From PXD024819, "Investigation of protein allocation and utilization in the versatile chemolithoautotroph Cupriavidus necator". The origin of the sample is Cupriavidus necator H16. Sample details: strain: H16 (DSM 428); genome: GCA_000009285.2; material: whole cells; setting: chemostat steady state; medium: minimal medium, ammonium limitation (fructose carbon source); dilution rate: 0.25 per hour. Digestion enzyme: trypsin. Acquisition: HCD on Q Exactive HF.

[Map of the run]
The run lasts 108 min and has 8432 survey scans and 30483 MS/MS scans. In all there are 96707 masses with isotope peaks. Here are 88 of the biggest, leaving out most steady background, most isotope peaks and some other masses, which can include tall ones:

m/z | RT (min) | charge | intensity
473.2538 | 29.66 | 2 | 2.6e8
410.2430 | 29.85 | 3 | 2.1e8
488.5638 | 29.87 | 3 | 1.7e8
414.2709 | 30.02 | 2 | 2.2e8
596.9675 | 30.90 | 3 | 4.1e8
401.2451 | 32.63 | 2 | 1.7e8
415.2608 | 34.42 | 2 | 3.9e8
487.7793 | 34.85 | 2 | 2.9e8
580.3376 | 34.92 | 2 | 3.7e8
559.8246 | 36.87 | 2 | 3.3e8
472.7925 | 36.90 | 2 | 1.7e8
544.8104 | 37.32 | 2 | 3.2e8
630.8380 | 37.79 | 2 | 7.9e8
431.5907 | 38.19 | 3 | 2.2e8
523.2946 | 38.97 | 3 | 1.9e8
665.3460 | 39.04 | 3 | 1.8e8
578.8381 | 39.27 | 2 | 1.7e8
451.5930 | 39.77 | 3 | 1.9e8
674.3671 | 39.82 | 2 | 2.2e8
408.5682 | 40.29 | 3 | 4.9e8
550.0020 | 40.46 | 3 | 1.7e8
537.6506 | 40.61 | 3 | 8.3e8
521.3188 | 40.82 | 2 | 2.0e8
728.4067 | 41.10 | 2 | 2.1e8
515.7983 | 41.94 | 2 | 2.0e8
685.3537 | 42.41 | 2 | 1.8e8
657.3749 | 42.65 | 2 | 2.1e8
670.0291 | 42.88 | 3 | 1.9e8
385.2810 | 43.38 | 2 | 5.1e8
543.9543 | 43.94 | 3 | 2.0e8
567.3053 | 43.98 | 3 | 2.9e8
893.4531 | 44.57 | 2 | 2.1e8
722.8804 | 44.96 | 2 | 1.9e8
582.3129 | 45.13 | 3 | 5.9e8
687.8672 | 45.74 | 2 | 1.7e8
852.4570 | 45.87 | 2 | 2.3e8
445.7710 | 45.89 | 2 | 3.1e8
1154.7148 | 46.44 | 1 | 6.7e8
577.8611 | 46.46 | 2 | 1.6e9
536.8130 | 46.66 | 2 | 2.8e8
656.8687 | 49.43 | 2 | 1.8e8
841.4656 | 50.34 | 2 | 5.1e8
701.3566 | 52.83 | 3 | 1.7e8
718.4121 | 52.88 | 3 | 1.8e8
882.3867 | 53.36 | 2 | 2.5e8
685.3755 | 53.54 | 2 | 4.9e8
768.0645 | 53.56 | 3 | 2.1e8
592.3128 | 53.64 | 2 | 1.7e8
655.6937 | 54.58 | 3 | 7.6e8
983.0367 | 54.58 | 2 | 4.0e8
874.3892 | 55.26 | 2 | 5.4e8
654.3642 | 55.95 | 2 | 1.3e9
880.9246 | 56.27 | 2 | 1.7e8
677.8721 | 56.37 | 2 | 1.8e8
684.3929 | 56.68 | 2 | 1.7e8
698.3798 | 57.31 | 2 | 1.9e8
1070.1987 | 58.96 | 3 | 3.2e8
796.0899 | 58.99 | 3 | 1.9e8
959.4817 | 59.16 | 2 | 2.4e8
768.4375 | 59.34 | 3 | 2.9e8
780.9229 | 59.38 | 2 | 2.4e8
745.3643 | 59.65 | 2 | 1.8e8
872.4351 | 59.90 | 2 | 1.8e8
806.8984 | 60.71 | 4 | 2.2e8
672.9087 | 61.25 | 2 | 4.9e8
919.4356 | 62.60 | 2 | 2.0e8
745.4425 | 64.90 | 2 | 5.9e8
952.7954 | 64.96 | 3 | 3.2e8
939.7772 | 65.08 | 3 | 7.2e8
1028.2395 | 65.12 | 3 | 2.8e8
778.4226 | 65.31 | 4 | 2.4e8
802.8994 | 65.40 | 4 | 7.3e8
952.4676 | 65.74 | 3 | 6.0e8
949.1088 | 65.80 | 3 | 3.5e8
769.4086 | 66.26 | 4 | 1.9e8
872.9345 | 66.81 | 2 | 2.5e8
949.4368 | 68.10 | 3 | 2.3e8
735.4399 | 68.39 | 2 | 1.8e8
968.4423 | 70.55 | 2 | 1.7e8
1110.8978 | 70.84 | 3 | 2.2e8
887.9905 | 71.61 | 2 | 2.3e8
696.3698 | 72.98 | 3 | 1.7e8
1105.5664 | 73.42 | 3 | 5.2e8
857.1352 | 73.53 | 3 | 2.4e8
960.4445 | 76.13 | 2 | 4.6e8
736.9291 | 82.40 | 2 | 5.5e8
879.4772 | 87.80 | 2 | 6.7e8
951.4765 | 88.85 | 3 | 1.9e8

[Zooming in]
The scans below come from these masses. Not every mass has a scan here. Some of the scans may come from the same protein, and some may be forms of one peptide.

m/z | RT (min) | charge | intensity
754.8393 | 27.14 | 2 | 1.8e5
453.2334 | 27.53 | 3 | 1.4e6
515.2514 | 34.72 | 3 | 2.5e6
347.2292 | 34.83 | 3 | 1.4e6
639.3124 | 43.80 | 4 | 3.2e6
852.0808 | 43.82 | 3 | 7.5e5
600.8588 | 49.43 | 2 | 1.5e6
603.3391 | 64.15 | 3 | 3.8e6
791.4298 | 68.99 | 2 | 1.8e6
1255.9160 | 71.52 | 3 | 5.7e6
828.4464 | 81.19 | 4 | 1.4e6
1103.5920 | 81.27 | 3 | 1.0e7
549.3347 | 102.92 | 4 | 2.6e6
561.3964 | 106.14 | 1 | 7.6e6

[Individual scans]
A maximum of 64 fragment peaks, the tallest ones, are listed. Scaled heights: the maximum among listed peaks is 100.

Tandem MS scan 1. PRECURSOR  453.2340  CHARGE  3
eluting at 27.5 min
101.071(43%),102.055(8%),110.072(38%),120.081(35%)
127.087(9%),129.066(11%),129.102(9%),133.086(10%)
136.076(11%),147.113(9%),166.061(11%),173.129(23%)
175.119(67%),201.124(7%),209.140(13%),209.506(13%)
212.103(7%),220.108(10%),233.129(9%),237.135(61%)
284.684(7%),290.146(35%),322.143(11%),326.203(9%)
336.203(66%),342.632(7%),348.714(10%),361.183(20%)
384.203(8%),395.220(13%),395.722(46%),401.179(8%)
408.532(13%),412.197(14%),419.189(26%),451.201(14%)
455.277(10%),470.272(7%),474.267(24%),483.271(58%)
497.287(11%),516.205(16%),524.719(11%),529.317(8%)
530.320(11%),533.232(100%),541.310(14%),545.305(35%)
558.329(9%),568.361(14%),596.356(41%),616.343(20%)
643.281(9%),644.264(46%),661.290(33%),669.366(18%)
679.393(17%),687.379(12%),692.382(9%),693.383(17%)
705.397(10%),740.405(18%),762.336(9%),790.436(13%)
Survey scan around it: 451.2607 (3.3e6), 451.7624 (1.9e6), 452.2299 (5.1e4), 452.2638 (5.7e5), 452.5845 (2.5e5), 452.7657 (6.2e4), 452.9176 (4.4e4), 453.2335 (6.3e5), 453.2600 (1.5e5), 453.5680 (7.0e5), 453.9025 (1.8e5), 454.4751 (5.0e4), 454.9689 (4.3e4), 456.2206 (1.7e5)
Best match: VHVFLTQNEDR
Confidence: 99%
Annotation: {"101.071": "imm. Q", "102.055": "imm. E", "110.072": "imm. H", "120.081": "imm. F", "175.119": "y1", "209.140": "a2", "237.135": "b2", "290.146": "y2", "322.143": "y5-H2O²⁺", "336.203": "b3", "384.203": "int. HVF", "401.179": "y3-H2O", "419.189": "y3", "455.277": "a4", "483.271": "b4", "497.287": "int. HVFL", "516.205": "y4-NH3", "533.232": "y4", "568.361": "a5", "596.356": "b5", "643.281": "y5-H2O", "644.264": "y5-NH3", "661.290": "y5", "679.393": "b6-H2O", "762.336": "y6"}

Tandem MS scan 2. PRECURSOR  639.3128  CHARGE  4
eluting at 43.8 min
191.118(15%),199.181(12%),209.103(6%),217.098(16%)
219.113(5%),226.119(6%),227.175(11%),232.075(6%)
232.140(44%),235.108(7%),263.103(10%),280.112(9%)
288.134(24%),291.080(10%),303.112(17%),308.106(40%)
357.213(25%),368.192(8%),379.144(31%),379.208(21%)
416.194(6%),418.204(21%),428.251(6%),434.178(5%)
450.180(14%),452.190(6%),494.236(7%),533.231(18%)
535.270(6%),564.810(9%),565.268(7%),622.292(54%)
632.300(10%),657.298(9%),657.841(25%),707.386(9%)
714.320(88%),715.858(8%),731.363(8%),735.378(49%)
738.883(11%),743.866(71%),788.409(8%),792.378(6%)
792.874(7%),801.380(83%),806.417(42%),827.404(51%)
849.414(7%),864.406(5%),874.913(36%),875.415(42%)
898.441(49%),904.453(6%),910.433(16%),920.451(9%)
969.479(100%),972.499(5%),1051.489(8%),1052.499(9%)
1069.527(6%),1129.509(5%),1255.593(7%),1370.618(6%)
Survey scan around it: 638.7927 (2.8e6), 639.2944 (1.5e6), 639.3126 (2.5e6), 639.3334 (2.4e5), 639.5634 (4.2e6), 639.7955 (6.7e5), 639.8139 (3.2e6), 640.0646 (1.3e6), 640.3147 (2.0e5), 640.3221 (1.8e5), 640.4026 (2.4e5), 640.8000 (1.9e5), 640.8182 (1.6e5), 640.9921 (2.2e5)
Best match: AHGADLGLAFDGDADRLQVVDADGR
Confidence: 99%
Annotation: {"191.118": "int. AF-CO", "209.103": "b2", "219.113": "int. AF", "232.140": "y2", "235.108": "int. FD-CO", "263.103": "int. FD", "368.192": "b8²⁺", "418.204": "y4", "434.178": "b5-H2O", "452.190": "b5", "533.231": "y5", "564.810": "y10²⁺", "565.268": "b6", "622.292": "b7", "632.300": "y6", "657.841": "y12²⁺", "707.386": "a8", "731.363": "y7", "735.378": "b8", "743.866": "y14²⁺", "788.409": "b9-H2O", "792.378": "y15-H2O²⁺", "792.874": "y15-H2O²⁺ isotope", "801.380": "y15²⁺", "806.417": "b9", "874.913": "y16²⁺", "875.415": "y16²⁺ isotope", "910.433": "y17²⁺"}

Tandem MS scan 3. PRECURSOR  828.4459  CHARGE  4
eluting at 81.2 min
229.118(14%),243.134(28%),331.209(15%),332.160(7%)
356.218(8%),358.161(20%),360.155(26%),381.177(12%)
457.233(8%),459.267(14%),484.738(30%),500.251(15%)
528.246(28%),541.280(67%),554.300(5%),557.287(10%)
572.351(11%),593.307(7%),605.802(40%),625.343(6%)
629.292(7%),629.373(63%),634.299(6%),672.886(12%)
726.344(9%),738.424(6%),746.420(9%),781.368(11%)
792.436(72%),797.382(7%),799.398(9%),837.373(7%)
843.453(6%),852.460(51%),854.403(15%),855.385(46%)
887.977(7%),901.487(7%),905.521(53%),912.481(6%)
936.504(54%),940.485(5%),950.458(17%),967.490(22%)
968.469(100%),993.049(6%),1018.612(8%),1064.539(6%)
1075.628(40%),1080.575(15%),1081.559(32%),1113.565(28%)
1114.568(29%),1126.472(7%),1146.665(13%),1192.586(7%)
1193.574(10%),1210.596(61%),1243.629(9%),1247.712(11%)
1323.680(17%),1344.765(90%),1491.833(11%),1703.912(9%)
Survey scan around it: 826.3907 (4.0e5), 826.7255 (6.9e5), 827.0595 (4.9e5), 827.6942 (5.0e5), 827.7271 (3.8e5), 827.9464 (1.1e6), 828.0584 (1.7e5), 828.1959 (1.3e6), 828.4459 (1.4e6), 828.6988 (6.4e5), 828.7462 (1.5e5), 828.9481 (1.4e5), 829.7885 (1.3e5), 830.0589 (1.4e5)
Best match: NPQATVDELIELIPAPDFPTAGIIYGIQGVR via the M+3 peak
Confidence: 98%
Annotation: {"243.134": "int. EL", "331.209": "y3", "356.218": "int. ELI", "358.161": "int. DEL", "360.155": "int. PDF", "381.177": "int. PAPD", "457.233": "int. VDEL", "459.267": "y4", "528.246": "int. PAPDF", "572.351": "y5", "593.307": "b6-H2O", "629.292": "int. PDFPTA", "629.373": "y6", "672.886": "y13²⁺", "726.344": "b7", "746.420": "y14²⁺", "792.436": "y7", "837.373": "b8-H2O", "843.453": "y16-H2O²⁺", "852.460": "y16²⁺", "855.385": "b8", "887.977": "y17²⁺", "905.521": "y8", "936.504": "y18²⁺", "950.458": "b9-H2O", "968.469": "b9", "993.049": "y19²⁺", "1018.612": "y9", "1075.628": "y10", "1081.559": "b10", "1146.665": "y11", "1192.586": "b11-H2O", "1193.574": "b11-NH3", "1210.596": "b11", "1247.712": "y12", "1323.680": "b12", "1344.765": "y13", "1491.833": "y14", "1703.912": "y16"}

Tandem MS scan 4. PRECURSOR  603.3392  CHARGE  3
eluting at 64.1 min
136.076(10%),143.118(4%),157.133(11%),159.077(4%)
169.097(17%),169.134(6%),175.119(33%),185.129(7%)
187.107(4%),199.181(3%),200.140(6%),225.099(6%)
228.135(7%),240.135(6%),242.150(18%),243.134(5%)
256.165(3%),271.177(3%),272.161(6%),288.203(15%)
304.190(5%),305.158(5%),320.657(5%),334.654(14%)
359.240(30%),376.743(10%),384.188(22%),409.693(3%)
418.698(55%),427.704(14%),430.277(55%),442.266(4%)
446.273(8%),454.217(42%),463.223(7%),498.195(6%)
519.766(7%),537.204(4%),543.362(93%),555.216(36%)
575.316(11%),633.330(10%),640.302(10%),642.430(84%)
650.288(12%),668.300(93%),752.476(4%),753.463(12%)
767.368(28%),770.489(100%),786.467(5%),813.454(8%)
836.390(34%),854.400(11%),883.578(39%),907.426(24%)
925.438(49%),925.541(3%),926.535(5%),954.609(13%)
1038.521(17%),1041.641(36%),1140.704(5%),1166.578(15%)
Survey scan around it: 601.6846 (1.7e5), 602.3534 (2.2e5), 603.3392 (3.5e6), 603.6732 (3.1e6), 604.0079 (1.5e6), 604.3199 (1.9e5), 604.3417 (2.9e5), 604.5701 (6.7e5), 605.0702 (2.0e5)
Best match: HSTGDGIVSALQVLAALR
Confidence: 99%
Annotation: {"157.133": "int. AL-CO", "159.077": "int. TG", "169.097": "int. VS-H2O", "175.119": "y1", "185.129": "int. AL", "187.107": "int. VS", "200.140": "int. QV-CO", "225.099": "b2", "228.135": "int. QV", "242.150": "int. LQ", "256.165": "int. LAA", "271.177": "y2-NH3", "272.161": "int. SAL", "288.203": "y2", "334.654": "b7²⁺", "359.240": "y3", "384.188": "b8²⁺", "418.698": "b9-H2O²⁺", "427.704": "b9²⁺", "430.277": "y4", "454.217": "b10-H2O²⁺", "463.223": "b10²⁺", "498.195": "b5", "519.766": "b11²⁺", "537.204": "b6-H2O", "543.362": "y5", "555.216": "b6", "633.330": "b13²⁺", "640.302": "a7", "642.430": "y6", "650.288": "b7-H2O", "668.300": "b7", "753.463": "y7-NH3", "767.368": "b8", "770.489": "y7", "836.390": "b9-H2O", "854.400": "b9", "883.578": "y8", "907.426": "b10-H2O", "925.438": "b10", "954.609": "y9", "1038.521": "b11", "1041.641": "y10", "1140.704": "y11", "1166.578": "b12"}

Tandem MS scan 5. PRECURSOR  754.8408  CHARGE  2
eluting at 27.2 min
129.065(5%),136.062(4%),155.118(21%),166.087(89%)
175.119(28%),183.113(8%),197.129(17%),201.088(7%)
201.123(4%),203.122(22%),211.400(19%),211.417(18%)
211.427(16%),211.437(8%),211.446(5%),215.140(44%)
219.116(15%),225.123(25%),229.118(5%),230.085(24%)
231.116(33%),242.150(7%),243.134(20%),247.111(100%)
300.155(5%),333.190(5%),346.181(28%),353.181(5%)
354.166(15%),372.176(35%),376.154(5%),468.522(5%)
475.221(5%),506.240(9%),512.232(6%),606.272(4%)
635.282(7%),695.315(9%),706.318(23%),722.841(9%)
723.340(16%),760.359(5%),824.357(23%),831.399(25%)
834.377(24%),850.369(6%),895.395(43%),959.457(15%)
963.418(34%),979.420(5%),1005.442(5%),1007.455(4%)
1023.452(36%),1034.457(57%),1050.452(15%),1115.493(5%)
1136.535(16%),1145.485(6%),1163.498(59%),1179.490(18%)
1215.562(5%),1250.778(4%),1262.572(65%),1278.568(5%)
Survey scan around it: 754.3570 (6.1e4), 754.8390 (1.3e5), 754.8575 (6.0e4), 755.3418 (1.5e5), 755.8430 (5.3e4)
Best match: VM(+15.99)VEAEQAEMAER
Confidence: 99%
Annotation: {"175.119": "y1", "183.113": "b2-CH4SO", "219.116": "a2", "247.111": "b2", "300.155": "int. VEA", "346.181": "b3", "376.154": "int. M(+15.99)VE", "475.221": "b4", "506.240": "y4", "635.282": "y5", "706.318": "y6", "722.841": "p-CH4SO²⁺", "834.377": "y7", "963.418": "y8", "1034.457": "y9", "1145.485": "y10-H2O", "1163.498": "y10", "1262.572": "y11"}

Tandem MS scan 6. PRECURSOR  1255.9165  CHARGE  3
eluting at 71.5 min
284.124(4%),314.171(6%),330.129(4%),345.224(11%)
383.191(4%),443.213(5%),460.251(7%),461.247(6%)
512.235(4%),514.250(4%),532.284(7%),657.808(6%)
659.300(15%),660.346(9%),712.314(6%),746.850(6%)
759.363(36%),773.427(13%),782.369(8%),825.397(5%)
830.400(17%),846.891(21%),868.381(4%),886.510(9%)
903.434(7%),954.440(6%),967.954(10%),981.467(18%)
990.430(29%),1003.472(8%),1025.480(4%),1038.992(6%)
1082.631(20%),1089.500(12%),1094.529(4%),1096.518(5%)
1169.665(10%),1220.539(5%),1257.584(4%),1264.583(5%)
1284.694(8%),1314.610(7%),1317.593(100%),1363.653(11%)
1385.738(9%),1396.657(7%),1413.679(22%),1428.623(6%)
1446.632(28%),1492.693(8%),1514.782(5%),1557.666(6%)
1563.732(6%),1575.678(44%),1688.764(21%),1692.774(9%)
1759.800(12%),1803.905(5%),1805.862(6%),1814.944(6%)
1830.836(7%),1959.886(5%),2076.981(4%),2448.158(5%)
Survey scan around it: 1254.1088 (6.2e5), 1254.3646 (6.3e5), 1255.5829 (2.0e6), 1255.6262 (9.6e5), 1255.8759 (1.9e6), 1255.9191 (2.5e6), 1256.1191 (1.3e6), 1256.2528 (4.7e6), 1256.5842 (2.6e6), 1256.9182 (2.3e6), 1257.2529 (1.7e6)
Best match: FFSADGDKLPDAVEAEIEAAIEEPMVC(+57.02)APSDDLGR via the M+1 peak
Confidence: 99%
Annotation: {"284.124": "int. PDA", "314.171": "int. AEI", "330.129": "int. EAE", "345.224": "y3", "383.191": "int. PDAV", "443.213": "int. EAEI", "460.251": "y4", "512.235": "int. PDAVE", "659.300": "y12²⁺", "746.850": "b14²⁺", "759.363": "y7", "782.369": "b15²⁺", "830.400": "y8", "846.891": "b16²⁺", "868.381": "b8", "903.434": "b17²⁺", "967.954": "b18²⁺", "981.467": "b9", "990.430": "y9", "1003.472": "b19²⁺", "1038.992": "b20²⁺", "1089.500": "y10", "1220.539": "y11", "1264.583": "b12", "1317.593": "y12", "1363.653": "b13", "1428.623": "y13-H2O", "1446.632": "y13", "1492.693": "b14", "1557.666": "y14-H2O", "1563.732": "b15", "1575.678": "y14", "1688.764": "y15", "1692.774": "b16", "1759.800": "y16", "1805.862": "b17", "1830.836": "y17", "1959.886": "y18", "2076.981": "b20", "2448.158": "b23"}

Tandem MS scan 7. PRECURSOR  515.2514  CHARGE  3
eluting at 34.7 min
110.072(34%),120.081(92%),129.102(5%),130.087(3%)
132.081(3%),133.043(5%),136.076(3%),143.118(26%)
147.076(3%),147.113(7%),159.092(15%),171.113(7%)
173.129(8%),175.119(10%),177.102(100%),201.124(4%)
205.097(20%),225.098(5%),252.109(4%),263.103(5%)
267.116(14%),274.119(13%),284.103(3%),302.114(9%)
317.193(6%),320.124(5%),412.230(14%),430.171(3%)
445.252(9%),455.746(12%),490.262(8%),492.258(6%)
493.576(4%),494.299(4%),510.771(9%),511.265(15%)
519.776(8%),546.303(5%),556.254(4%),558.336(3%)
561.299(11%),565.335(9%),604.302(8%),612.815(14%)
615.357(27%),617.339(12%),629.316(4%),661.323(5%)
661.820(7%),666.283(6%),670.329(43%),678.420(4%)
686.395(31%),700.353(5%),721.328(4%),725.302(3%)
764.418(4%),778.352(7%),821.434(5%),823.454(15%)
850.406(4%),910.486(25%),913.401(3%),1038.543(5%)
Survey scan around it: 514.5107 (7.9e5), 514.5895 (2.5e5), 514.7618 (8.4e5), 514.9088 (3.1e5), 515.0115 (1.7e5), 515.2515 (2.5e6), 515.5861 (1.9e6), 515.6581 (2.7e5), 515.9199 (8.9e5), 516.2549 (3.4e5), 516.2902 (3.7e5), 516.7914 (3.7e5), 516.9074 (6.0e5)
Best match: GFDWQSHAGLQAAR
Confidence: 99%
Annotation: {"110.072": "imm. H", "120.081": "imm. F", "143.118": "int. GL-CO", "159.092": "imm. W", "171.113": "int. GL", "175.119": "y1", "177.102": "a2", "205.097": "b2", "225.098": "int. SH", "263.103": "int. FD", "302.114": "b3-H2O", "317.193": "y3", "320.124": "b3", "412.230": "y8²⁺", "430.171": "int. DWQ", "445.252": "y4", "455.746": "y9²⁺", "510.771": "y10-H2O²⁺", "511.265": "y10-NH3²⁺", "519.776": "y10²⁺", "558.336": "y5", "604.302": "y11-NH3²⁺", "612.815": "y11²⁺", "615.357": "y6", "661.323": "y12-H2O²⁺", "661.820": "y12-NH3²⁺", "670.329": "y12²⁺", "686.395": "y7", "823.454": "y8", "910.486": "y9", "1038.543": "y10"}

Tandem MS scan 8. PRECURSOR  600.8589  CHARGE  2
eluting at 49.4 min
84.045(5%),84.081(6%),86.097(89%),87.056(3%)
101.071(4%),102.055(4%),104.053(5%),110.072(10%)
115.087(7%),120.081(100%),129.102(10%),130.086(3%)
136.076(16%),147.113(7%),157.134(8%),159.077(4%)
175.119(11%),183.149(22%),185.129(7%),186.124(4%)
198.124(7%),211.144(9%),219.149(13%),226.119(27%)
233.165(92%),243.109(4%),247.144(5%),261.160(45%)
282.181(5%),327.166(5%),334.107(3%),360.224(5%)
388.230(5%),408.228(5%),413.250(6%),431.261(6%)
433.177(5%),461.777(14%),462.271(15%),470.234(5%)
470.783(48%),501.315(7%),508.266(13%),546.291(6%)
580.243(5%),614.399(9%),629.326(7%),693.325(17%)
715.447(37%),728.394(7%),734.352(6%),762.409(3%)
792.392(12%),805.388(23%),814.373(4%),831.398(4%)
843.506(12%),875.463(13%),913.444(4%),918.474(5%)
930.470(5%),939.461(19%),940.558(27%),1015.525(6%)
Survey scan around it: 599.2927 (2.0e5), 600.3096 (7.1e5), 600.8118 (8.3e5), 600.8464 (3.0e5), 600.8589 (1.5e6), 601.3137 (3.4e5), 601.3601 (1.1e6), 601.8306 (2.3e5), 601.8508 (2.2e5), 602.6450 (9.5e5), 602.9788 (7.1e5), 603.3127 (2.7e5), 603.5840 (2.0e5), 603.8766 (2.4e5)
Best match: LFPQTLINVR
Confidence: 99%
Annotation: {"84.045": "imm. Q-NH3", "86.097": "imm. L/I", "87.056": "imm. N", "101.071": "imm. Q", "120.081": "imm. F", "175.119": "y1", "198.124": "int. PQ-CO", "226.119": "int. PQ", "233.165": "a2", "261.160": "b2", "327.166": "int. PQT", "388.230": "y3", "413.250": "y7-H2O²⁺", "461.777": "y8-H2O²⁺", "462.271": "y8-NH3²⁺", "470.783": "y8²⁺", "501.315": "y4", "614.399": "y5", "715.447": "y6", "843.506": "y7", "940.558": "y8"}
Likely co-fragmented peptide: FLFVM(+15.99)DAVNK/2 at m/z 600.31, with y1 147.113, y3 360.224, b3 408.228, y4 431.261, y5 546.291, y6 693.325, y7 792.392, b8 939.461

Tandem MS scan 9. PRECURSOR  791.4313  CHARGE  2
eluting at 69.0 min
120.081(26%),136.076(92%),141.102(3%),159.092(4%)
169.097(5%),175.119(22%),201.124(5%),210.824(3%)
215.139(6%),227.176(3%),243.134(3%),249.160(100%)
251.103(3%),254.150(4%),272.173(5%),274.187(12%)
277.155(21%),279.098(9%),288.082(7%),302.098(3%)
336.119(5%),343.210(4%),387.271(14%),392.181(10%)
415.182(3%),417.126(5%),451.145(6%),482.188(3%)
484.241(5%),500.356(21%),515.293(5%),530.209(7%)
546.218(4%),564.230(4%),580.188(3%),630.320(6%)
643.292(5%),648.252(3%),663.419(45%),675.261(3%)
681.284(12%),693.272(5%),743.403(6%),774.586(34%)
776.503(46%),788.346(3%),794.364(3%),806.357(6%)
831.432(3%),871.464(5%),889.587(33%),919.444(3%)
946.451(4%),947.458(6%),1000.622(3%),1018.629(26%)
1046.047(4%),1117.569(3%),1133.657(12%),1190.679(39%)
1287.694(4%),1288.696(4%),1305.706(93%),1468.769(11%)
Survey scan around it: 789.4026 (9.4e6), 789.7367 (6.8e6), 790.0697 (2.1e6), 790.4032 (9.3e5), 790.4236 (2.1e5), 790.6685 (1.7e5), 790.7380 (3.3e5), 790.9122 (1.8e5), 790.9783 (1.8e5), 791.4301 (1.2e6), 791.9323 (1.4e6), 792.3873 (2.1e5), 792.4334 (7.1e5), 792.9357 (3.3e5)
Best match: LYN(+0.98)GDELLYLIVR
Confidence: 99%
Annotation: {"136.076": "imm. Y", "175.119": "y1", "215.139": "int. EL-CO", "227.176": "int. LL", "243.134": "int. EL", "249.160": "a2", "251.103": "int. YN(+0.98)-CO", "274.187": "y2", "277.155": "b2", "279.098": "int. YN(+0.98)", "288.082": "int. N(+0.98)GD", "302.098": "int. GDE", "336.119": "int. YN(+0.98)G", "387.271": "y3", "392.181": "b3", "415.182": "int. GDEL", "417.126": "int. N(+0.98)GDE", "451.145": "int. YN(+0.98)GD", "500.356": "y4", "546.218": "b5-H2O", "564.230": "b5", "663.419": "y5", "675.261": "b6-H2O", "693.272": "b6", "776.503": "y6", "788.346": "b7-H2O", "806.357": "b7", "889.587": "y7", "919.444": "b8", "1000.622": "y8-H2O", "1018.629": "y8", "1133.657": "y9", "1190.679": "y10", "1287.694": "y11-H2O", "1288.696": "y11-H2O isotope", "1305.706": "y11", "1468.769": "y12"}

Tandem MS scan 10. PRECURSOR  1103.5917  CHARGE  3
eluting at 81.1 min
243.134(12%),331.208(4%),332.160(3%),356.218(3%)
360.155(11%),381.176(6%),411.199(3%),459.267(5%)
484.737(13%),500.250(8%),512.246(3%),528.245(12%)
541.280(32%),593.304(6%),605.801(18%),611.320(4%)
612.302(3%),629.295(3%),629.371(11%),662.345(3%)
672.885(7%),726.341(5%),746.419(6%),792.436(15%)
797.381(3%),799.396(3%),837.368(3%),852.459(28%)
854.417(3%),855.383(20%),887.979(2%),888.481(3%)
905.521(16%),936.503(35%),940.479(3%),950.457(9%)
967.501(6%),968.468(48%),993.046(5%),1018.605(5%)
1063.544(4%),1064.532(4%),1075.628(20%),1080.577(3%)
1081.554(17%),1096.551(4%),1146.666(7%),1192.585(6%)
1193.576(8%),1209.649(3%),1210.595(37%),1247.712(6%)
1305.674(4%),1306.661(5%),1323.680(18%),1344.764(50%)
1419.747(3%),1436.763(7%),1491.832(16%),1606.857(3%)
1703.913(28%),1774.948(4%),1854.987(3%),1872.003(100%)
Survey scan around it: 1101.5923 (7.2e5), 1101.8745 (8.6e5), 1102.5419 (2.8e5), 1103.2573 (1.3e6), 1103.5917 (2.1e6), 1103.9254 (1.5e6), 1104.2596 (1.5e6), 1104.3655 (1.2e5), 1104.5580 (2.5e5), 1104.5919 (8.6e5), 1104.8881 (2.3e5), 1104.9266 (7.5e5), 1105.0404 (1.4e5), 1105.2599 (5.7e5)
Best match: NPQATVDELIELIPAPDFPTAGIIYGIQGVR via the M+1 peak
Confidence: 95%
Annotation: {"243.134": "int. EL", "331.208": "y3", "356.218": "int. ELI", "360.155": "int. PDF", "381.176": "int. PAPD", "411.199": "b4", "459.267": "y4", "512.246": "b5", "528.245": "int. PAPDF", "593.304": "b6-H2O", "611.320": "b6", "612.302": "int. PQATVD", "629.295": "int. PDFPTA", "629.371": "y6", "672.885": "y13²⁺", "726.341": "b7", "746.419": "y14²⁺", "792.436": "y7", "837.368": "b8-H2O", "852.459": "y16²⁺", "855.383": "b8", "887.979": "y17²⁺", "888.481": "y17²⁺ isotope", "905.521": "y8", "936.503": "y18²⁺", "940.479": "a9", "950.457": "b9-H2O", "968.468": "b9", "993.046": "y19²⁺", "1018.605": "y9", "1063.544": "b10-H2O", "1064.532": "b10-NH3", "1075.628": "y10", "1081.554": "b10", "1146.666": "y11", "1192.585": "b11-H2O", "1193.576": "b11-NH3", "1210.595": "b11", "1247.712": "y12", "1305.674": "b12-H2O", "1306.661": "b12-NH3", "1323.680": "b12", "1344.764": "y13", "1419.747": "b13-NH3", "1436.763": "b13", "1491.832": "y14", "1606.857": "y15", "1703.913": "y16", "1774.948": "y17", "1854.987": "y18-NH3", "1872.003": "y18"}

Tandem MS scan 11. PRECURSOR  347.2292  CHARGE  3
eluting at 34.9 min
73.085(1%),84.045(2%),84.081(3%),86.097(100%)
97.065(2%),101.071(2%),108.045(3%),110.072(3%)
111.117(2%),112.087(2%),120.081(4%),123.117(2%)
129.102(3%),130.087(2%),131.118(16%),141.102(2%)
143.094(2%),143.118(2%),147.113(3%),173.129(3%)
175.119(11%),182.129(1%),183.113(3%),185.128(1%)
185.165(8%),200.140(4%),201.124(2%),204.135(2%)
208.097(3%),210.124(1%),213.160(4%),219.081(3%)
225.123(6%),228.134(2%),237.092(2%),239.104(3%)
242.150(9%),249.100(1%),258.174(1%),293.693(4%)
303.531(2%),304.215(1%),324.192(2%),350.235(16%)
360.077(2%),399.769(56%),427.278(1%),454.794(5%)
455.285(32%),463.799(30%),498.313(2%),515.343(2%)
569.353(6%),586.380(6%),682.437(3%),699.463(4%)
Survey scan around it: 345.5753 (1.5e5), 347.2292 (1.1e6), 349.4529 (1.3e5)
Best match: LQVLAALRR
Confidence: 99%
Annotation: {"84.045": "imm. Q-NH3", "86.097": "imm. L/I", "101.071": "imm. Q", "112.087": "imm. R-NH3", "175.119": "y1", "185.128": "int. LA", "185.165": "int. VL-CO", "200.140": "int. QV-CO", "213.160": "int. VL", "225.123": "b2-NH3", "228.134": "int. QV", "242.150": "b2", "258.174": "y4²⁺", "293.693": "y5²⁺", "324.192": "b3-NH3", "350.235": "y6²⁺", "399.769": "y7²⁺", "427.278": "y3-NH3", "455.285": "y8-NH3²⁺", "463.799": "y8²⁺", "498.313": "y4-NH3", "515.343": "y4", "569.353": "y5-NH3", "586.380": "y5", "682.437": "y6-NH3", "699.463": "y6"}

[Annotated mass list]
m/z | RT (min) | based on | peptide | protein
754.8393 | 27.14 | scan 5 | VM(+15.99)VEAEQAEMAER | glmM
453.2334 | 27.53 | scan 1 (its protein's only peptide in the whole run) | VHVFLTQNEDR | Uncharacterized protein (Q0K2B4) (rests on one peptide)
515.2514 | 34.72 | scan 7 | GFDWQSHAGLQAAR | glmM
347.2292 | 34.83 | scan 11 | LQVLAALRR | glmM
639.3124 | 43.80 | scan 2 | AHGADLGLAFDGDADRLQVVDADGR | glmM
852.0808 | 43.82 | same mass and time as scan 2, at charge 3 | AHGADLGLAFDGDADRLQVVDADGR | glmM
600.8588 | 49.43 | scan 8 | LFPQTLINVR | glmM
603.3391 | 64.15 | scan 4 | HSTGDGIVSALQVLAALR | glmM
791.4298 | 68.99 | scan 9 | LYN(+0.98)GDELLYLIVR | glmM
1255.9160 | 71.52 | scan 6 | FFSADGDKLPDAVEAEIEAAIEEPMVC(+57.02)APSDDLGR via the M+1 peak | glmM
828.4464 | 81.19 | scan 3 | NPQATVDELIELIPAPDFPTAGIIYGIQGVR via the M+3 peak | gyrA
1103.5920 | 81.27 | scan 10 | NPQATVDELIELIPAPDFPTAGIIYGIQGVR via the M+1 peak | gyrA
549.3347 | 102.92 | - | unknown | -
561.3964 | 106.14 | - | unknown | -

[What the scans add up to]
- Scans 2, 4, 5, 6, 7, 8, 9 and 11: 8 peptides of Phosphoglucosamine mutase (glmM, Q0K8Y7). These scans cover residues 117-151, 235-272, 340-358, 372-381, 385-398 and 424-436 of its 447 residues.